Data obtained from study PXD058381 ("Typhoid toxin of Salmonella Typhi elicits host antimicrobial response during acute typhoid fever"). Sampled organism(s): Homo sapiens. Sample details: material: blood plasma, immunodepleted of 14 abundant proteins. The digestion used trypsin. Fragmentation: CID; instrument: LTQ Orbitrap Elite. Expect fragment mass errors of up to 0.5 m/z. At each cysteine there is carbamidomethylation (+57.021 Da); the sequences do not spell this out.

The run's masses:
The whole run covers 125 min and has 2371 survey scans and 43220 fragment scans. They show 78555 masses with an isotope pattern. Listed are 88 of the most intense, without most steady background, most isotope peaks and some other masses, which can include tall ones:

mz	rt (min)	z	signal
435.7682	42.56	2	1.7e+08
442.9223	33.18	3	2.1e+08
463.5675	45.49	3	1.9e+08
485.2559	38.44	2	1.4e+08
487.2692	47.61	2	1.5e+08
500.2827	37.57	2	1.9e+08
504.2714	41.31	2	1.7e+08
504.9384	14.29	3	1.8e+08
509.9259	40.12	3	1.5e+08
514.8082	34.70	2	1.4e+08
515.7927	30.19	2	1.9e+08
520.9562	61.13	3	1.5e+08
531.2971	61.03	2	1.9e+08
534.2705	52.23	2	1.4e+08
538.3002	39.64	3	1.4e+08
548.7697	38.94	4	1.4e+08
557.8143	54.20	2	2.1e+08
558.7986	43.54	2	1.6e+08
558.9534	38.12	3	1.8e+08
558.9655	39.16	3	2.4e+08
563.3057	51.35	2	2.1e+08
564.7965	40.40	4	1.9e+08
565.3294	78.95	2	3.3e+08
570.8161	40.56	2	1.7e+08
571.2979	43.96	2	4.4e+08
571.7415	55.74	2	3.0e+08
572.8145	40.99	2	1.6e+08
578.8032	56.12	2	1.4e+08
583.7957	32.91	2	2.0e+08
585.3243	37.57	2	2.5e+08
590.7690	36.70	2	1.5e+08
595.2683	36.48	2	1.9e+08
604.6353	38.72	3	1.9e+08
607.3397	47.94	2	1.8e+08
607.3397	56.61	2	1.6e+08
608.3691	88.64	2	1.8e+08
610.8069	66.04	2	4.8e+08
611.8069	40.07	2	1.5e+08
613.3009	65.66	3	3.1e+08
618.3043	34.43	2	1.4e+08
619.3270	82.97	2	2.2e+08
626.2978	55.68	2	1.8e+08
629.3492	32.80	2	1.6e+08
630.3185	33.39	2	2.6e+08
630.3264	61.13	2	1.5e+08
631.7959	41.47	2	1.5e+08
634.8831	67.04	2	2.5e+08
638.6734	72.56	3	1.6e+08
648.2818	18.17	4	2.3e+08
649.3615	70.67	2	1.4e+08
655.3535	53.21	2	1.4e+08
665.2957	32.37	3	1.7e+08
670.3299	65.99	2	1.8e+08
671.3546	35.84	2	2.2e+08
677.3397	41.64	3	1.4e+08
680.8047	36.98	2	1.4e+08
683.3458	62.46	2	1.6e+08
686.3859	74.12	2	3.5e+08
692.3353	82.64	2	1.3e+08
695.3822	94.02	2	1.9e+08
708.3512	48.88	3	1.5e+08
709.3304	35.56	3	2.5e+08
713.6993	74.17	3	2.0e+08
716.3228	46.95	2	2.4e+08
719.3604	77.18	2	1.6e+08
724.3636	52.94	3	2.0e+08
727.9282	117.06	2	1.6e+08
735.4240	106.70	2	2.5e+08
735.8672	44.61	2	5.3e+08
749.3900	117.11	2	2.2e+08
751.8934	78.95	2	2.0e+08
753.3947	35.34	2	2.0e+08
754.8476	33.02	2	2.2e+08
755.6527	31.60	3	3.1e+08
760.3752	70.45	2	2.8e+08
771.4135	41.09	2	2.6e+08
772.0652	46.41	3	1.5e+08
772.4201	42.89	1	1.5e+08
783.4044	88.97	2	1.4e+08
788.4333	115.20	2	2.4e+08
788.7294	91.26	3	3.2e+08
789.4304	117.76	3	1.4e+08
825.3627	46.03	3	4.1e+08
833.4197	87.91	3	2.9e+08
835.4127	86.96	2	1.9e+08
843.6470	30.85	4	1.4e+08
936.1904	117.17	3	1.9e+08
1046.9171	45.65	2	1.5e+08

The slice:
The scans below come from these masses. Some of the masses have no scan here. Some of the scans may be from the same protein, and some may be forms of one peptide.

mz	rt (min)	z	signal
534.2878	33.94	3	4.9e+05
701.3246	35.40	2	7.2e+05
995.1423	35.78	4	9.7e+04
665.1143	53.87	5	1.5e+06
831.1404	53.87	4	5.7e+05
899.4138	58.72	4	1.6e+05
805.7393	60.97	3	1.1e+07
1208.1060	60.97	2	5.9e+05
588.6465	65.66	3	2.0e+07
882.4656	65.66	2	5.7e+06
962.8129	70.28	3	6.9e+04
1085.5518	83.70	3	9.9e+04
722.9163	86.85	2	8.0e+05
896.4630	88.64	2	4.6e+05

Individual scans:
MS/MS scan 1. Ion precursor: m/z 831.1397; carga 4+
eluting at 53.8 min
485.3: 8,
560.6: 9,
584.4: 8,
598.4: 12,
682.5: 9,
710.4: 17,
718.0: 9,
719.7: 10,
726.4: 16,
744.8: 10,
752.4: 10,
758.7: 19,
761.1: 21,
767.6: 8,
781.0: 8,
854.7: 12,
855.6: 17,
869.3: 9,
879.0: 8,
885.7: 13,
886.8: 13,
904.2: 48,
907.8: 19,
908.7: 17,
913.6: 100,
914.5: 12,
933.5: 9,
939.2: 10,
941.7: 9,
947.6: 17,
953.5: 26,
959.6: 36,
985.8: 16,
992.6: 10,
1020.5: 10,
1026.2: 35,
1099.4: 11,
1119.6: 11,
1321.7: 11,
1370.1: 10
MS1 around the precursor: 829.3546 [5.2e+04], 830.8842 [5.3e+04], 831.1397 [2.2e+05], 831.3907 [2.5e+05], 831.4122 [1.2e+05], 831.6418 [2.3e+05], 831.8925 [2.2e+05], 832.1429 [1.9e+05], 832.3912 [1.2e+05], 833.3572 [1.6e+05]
Assignments: 598.4 = y5 | 726.4 = y6 | 854.7 = y8 | 1119.6 = y10 | 560.6 = y10 2+ | 682.5 = y12 2+ | 718.0 = y13 2+ | 767.6 = y14 2+ | 904.2 = y16 2+ | 985.8 = y17 2+ | 752.4 = y19 3+ | 913.6 = y23 3+ | 959.6 = y24 3+ | 992.6 = y25 3+ | 1026.2 = y26 3+ | 584.4 = b5 | 781.0 = b19 3+ | 758.7 = b12 2+ or y14-H2O 2+
Match: VFTVHPNLCFHYSWVAEDHQGAQHTANR (99%)
Source protein: Pregnancy zone protein (PZP, P20742)

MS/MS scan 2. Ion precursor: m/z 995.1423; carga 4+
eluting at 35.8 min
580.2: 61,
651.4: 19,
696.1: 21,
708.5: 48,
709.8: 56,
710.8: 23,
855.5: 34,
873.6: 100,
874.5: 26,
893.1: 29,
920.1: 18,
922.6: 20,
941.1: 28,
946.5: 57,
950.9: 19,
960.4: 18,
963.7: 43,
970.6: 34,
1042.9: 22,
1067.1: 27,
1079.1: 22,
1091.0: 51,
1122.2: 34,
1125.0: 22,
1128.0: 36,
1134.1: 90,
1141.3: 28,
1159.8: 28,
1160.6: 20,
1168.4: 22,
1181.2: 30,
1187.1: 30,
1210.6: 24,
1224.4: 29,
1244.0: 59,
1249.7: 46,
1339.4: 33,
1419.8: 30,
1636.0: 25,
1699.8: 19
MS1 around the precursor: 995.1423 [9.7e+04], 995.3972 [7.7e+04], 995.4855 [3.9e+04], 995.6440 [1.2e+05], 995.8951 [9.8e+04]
Assignments: 580.2 = y5 | 708.5 = y6 | 855.5 = y7 | 970.6 = y8 | 709.8 = b12 2+ | 873.6 = b15 2+ | 1224.4 = b21 2+ | 1339.4 = b23 2+ | 946.5 = b24 3+ | 1636.0 = b28 2+ | 1091.0 = b28 3+ | 1699.8 = b29 2+ | 1187.1 = b30 3+ | 1249.7 = b32 3+ | 1159.8 = b20 2+ or b10
Match: CTDAVGDRRQCVPTEPCEDAEDDCGNDFQCSTGR (90%)
Source protein: Complement component C9 (C9, P02748)

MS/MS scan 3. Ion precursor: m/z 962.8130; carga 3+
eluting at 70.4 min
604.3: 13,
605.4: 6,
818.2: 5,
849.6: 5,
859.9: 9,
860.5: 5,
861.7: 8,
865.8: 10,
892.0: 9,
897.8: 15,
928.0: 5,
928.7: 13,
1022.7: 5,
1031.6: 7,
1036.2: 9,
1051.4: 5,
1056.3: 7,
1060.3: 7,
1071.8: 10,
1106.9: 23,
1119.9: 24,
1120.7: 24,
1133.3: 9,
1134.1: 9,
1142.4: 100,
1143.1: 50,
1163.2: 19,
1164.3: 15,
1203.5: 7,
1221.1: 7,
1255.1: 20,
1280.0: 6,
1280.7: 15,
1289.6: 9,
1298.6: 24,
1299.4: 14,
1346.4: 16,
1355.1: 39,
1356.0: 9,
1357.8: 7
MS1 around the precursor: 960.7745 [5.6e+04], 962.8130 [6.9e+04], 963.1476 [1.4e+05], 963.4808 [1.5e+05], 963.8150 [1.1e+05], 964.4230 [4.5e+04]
Assignments: 604.3 = y5 | 928.0 = y18 2+ | 1119.9 = y22 2+ | 1163.2 = y23 2+ | 1106.9 = b22 2+ | 1142.4 = b23 2+ | 1255.1 = b25 2+ | 1298.6 = b26 2+ | 1355.1 = b27 2+ | 1133.3 = b23-H2O 2+ | 865.8 = b17 2+ or b26 3+ | 1289.6 = b26-NH3 2+ or b26-H2O 2+ | 605.4 = y5 13C
Match: VDLSFSPAQSPPASHAHLQVAAAPQSLC (90%)
Source protein: Pregnancy zone protein (PZP, P20742)

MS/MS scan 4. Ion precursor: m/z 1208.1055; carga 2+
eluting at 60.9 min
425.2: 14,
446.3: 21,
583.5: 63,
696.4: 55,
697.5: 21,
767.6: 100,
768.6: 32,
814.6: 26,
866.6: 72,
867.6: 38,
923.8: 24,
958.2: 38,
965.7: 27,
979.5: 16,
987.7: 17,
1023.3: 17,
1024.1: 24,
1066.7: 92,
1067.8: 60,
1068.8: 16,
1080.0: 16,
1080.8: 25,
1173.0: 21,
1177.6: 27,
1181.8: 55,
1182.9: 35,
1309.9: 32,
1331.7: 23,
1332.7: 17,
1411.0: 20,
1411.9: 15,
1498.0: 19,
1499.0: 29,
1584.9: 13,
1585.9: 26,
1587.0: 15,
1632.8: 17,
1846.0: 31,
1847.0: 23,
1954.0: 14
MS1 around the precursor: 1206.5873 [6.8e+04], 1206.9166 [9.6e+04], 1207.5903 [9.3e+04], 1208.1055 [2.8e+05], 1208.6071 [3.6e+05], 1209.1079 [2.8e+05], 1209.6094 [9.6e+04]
Assignments: 446.3 = y4 | 583.5 = y5 | 696.4 = y6 | 767.6 = y7 | 866.6 = y8 | 965.7 = y9 | 1066.7 = y10 | 1181.8 = y11 | 1309.9 = y12 | 1411.0 = y13 | 1498.0 = y14 | 1584.9 = y15 | 1846.0 = y18 | 923.8 = y18 2+ | 1023.3 = y20 2+ | 1080.0 = y21 2+ | 425.2 = b4-NH3 | 814.6 = b8-NH3 | 1331.7 = b13-H2O | 987.7 = y19 2+ or b10-H2O | 697.5 = y6 13C | 768.6 = y7 13C | 867.6 = y8 13C | 1067.8 = y10 13C | 1182.9 = y11 13C | 1411.9 = y13 13C | 1847.0 = y18 13C
Match: QQNAQGGFSSTQDTVVALHALSR (99%)
Source protein: Pregnancy zone protein (PZP, P20742)

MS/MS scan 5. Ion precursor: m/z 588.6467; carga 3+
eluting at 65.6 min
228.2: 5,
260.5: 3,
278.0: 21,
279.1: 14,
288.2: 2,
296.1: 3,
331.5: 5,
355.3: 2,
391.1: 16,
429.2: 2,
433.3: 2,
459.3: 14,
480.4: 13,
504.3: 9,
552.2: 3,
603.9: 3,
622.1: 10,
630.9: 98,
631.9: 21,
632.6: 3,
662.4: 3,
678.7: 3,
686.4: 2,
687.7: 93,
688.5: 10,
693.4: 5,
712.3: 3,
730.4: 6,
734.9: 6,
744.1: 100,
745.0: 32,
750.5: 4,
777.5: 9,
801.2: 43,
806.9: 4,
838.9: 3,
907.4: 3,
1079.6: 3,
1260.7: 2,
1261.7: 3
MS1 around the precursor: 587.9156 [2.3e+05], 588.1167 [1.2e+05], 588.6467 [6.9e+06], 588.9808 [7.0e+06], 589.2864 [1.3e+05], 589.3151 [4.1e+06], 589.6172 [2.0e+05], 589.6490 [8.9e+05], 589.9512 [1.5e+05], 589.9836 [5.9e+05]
Assignments: 288.2 = y5 2+ | 662.4 = y6 | 777.5 = y7 | 1260.7 = y11 | 630.9 = y11 2+ | 687.7 = y12 2+ | 744.1 = y13 2+ | 801.2 = y14 2+ | 278.0 = b2 | 391.1 = b3 | 504.3 = b4 | 730.4 = b6 | 622.1 = y11-H2O 2+ | 678.7 = y12-H2O 2+ | 734.9 = y13-H2O 2+ | 712.3 = b6-H2O
Match: YNILPEKEDSPFALK (99%)
Source protein: Pregnancy zone protein (PZP, P20742)

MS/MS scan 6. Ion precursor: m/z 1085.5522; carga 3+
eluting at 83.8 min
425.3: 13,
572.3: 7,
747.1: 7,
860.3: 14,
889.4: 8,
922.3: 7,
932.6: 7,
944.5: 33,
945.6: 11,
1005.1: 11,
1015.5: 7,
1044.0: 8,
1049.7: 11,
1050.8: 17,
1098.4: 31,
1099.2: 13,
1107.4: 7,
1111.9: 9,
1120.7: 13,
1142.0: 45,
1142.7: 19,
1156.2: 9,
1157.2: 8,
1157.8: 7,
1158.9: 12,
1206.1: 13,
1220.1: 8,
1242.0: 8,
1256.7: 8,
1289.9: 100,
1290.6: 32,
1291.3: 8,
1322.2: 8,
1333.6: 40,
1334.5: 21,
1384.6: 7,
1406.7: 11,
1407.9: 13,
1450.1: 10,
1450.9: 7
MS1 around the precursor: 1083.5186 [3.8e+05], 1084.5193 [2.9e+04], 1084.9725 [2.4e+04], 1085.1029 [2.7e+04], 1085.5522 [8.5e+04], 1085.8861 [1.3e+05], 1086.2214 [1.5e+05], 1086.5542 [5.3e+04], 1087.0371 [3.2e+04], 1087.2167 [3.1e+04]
Assignments: 944.5 = y8 | 1015.5 = y9 | 1157.8 = y11 | 1256.7 = y12 | 922.3 = y17 2+ | 1098.4 = y21 2+ | 1142.0 = y22 2+ | 1206.1 = y23 2+ | 1289.9 = y25 2+ | 860.3 = y25 3+ | 1333.6 = y26 2+ | 889.4 = y26 3+ | 1406.7 = y27 2+ | 1450.1 = y28 2+ | 1005.1 = y29 3+ | 1120.7 = b22 2+ | 1156.2 = b23 2+ | 425.3 = b4-H2O | 572.3 = b5-H2O | 1049.7 = y20 2+ or b20 2+ | 945.6 = y8 13C
Match: [+27.9949]-VDLSFSPAQSPPASHAHLQVAAAPQSLCALR (35%) / something else (65%)
Source protein: Pregnancy zone protein (PZP, P20742), if the peptide is right

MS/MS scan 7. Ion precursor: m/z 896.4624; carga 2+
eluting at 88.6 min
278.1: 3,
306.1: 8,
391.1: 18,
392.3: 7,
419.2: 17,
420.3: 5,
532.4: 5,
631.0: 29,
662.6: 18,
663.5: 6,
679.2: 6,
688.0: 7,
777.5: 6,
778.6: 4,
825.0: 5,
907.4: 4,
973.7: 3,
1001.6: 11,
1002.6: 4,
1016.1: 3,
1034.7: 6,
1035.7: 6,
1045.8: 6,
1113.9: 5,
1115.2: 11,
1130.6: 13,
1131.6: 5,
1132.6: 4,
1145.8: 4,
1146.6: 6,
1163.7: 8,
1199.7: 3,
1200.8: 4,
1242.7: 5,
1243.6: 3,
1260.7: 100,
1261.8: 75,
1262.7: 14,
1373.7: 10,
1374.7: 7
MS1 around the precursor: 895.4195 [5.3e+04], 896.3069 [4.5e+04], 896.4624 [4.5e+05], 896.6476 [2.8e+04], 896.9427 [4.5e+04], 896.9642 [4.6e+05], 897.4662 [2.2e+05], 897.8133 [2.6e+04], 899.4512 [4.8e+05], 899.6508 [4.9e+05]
Compared with scan 5, this peptide measures about 27.99 Da heavier. Shared peaks include scan 5's y6, y7, y11 and y11 2+. Moved by the same mass: scan 5's b2 to 306.1, b3 to 419.2, b4 to 532.4.
Assignments: 662.6 = y6 | 777.5 = y7 | 1034.7 = y9 | 1163.7 = y10 | 1260.7 = y11 | 631.0 = y11 2+ | 1373.7 = y12 | 306.1 = b2 | 419.2 = b3 | 532.4 = b4 | 1130.6 = b9 | 1145.8 = y10-H2O | 1146.6 = y10-NH3 | 1242.7 = y11-H2O | 1199.7 = b10-H2O | 278.1 = a2 | 391.1 = a3 | 420.3 = b3 13C | 663.5 = y6 13C | 1131.6 = b9 13C | 1261.8 = y11 13C | 1374.7 = y12 13C
Match: [+27.9949]-YNILPEKEDSPFALK (80%) / something else (20%)
Source protein: Pregnancy zone protein (PZP, P20742), if the peptide is right

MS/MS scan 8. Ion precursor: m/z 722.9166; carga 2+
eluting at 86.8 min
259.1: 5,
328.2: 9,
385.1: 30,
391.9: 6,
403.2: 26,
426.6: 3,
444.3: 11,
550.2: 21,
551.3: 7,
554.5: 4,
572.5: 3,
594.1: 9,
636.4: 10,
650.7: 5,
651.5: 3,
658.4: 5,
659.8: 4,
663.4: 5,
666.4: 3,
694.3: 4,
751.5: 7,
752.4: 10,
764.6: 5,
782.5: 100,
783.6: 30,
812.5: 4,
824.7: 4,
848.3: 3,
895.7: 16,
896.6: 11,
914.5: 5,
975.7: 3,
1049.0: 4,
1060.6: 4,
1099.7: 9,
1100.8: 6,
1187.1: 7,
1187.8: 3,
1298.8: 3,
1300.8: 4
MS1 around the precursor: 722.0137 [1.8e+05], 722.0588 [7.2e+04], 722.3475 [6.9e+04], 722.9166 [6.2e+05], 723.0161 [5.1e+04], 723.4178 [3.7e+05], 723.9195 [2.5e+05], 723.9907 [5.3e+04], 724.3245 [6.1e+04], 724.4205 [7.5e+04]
Assignments: 444.3 = y4 | 572.5 = y5 | 782.5 = y7 | 391.9 = y7 2+ | 895.7 = y8 | 1099.7 = y10 | 594.1 = y11 2+ | 259.1 = b2 | 403.2 = b4 | 550.2 = b5 | 663.4 = b6 | 1298.8 = b12 | 554.5 = y5-H2O | 764.6 = y7-H2O | 328.2 = b3-H2O | 385.1 = b4-H2O | 551.3 = b5 13C | 783.6 = y7 13C | 896.6 = y8 13C | 1100.8 = y10 13C
Match: [+27.9949]-MVSGFIPLKPTVK (85%) / something else (15%)
Source protein: Pregnancy zone protein (PZP, P20742) (or a close relative)

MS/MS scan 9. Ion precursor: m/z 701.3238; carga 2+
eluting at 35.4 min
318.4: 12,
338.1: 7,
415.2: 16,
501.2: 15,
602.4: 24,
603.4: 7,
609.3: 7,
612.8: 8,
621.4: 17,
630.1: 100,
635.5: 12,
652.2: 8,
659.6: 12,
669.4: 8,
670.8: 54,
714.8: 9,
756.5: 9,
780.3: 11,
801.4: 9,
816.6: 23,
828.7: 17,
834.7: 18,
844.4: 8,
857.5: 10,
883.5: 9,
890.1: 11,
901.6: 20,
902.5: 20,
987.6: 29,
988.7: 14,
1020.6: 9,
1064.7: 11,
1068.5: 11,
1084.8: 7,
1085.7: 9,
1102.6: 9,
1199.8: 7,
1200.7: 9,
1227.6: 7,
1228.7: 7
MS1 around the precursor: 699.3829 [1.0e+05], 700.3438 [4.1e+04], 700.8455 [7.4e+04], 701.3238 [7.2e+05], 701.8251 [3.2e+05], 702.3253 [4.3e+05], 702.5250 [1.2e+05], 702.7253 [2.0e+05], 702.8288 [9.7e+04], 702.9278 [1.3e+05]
Assignments: 338.1 = y2 | 602.4 = y4 | 816.6 = y6 | 987.6 = y8 | 1102.6 = y9 | 630.1 = y10 2+ | 415.2 = b3 | 901.6 = b8 | 1064.7 = b9 | 1227.6 = b10 | 1084.8 = y9-H2O | 1085.7 = y9-NH3 | 669.4 = b6-H2O | 883.5 = b8-H2O | 1199.8 = a10 | 603.4 = y4 13C | 988.7 = y8 13C | 1228.7 = b10 13C
Match: [+27.9949]-DRDGNTLTYYR (85%) / something else (15%)
Source protein: Complement component C9 (C9, P02748)

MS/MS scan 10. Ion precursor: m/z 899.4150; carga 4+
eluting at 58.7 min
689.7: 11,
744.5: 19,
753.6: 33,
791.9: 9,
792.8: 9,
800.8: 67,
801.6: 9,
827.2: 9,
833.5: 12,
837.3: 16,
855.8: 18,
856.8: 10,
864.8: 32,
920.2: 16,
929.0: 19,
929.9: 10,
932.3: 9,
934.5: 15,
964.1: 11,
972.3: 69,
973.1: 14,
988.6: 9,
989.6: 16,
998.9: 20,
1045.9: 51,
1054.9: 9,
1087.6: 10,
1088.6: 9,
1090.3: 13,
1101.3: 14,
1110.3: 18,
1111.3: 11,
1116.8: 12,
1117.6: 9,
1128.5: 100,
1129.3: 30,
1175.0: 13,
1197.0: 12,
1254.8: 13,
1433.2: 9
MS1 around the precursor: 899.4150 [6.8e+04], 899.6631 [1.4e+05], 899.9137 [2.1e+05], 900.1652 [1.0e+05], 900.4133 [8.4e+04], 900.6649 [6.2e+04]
Assignments: 744.5 = y13 2+ | 800.8 = y14 2+ | 864.8 = y15 2+ | 929.0 = y16 2+ | 972.3 = y17 2+ | 1045.9 = y18 2+ | 1175.0 = y20 2+ | 837.3 = y21 3+ | 1433.2 = y24 2+ | 1090.3 = y27 3+ | 1128.5 = y28 3+ | 1054.9 = b17 2+ | 1116.8 = b28 3+
Match: VLNCDKQEVCEEFSQQLNSN[+0.9840]GCITQQVHTK (60%) / VLNCDKQEVCEEFSQQLN[+0.9840]SNGCITQQVHTK (10%) / VLNCDKQEVCEEFSQ[+0.9840]QLNSNGCITQQVHTK (5%) / VLN[+0.9840]CDKQEVCEEFSQQLNSNGCITQQVHTK (5%) / something else (20%)
These differ only in where the modification sits.
Source protein: Pregnancy zone protein (PZP, P20742), if the peptide is right

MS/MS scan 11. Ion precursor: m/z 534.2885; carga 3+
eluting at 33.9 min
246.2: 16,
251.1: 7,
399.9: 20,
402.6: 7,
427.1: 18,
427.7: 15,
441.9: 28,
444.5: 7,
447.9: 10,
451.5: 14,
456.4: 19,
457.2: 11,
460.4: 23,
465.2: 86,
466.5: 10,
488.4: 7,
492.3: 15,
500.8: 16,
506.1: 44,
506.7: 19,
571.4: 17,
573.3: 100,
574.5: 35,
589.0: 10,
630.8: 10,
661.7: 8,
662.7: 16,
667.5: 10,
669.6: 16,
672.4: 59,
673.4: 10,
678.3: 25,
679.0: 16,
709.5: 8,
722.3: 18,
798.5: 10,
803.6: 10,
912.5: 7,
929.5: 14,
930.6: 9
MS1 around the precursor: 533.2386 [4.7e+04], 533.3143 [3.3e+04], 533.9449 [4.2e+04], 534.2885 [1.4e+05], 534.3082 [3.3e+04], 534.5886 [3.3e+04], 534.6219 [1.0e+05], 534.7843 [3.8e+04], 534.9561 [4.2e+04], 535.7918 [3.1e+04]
Assignments: 246.2 = y2 | 460.4 = y4 | 573.3 = y5 | 672.4 = y6 | 803.6 = y7 | 402.6 = y7 2+ | 722.3 = y13 2+ | 500.8 = y14 3+ | 798.5 = b8 | 399.9 = b8 2+ | 929.5 = b9 | 465.2 = b9 2+ | 571.4 = b11 2+ | 678.3 = b13 2+ | 912.5 = b9-NH3 | 456.4 = b9-H2O 2+ | 506.1 = b10-H2O 2+ | 669.6 = b13-H2O 2+ | 673.4 = y6 13C | 930.6 = b9 13C
Match: TGNRPASNMVIVDVK (90%)
Source protein: Pregnancy zone protein (PZP, P20742)

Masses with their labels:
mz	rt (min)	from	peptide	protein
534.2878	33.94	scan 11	TGNRPASNMVIVDVK	PZP
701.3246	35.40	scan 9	[+27.9949]-DRDGNTLTYYR	C9
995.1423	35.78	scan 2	CTDAVGDRRQCVPTEPCEDAEDDCGNDFQCSTGR	C9
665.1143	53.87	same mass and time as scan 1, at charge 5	VFTVHPNLCFHYSWVAEDHQGAQHTANR	PZP
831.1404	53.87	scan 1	VFTVHPNLCFHYSWVAEDHQGAQHTANR	PZP
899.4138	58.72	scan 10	VLNCDKQEVCEEFSQQLNSN[+0.9840]GCITQQVHTK (uncertain)	PZP, if the peptide is right
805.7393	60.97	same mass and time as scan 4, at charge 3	QQNAQGGFSSTQDTVVALHALSR	PZP
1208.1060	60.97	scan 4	QQNAQGGFSSTQDTVVALHALSR	PZP
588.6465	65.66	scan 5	YNILPEKEDSPFALK	PZP
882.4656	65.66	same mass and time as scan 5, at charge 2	YNILPEKEDSPFALK	PZP
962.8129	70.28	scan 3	VDLSFSPAQSPPASHAHLQVAAAPQSLC	PZP
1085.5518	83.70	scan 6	[+27.9949]-VDLSFSPAQSPPASHAHLQVAAAPQSLCALR (only a guess)	PZP, if the peptide is right
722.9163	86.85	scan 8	[+27.9949]-MVSGFIPLKPTVK	PZP (or a close relative)
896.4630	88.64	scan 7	[+27.9949]-YNILPEKEDSPFALK (uncertain)	PZP, if the peptide is right

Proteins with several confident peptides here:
- Scans 1, 3, 4, 5, 8 and 11: 6 peptides of Pregnancy zone protein (PZP, P20742). These scans cover residues 419-446, 564-591, 1247-1269, 1336-1350 and 1376-1403 of its 1482 residues. 1 of the peptides could also come from a close relative. Scans 6, 7 and 10 may belong here too.
- Scans 2 and 9: 2 peptides of Complement component C9 (C9, P02748). These scans cover residues 78-111 and 184-194 of its 559 residues.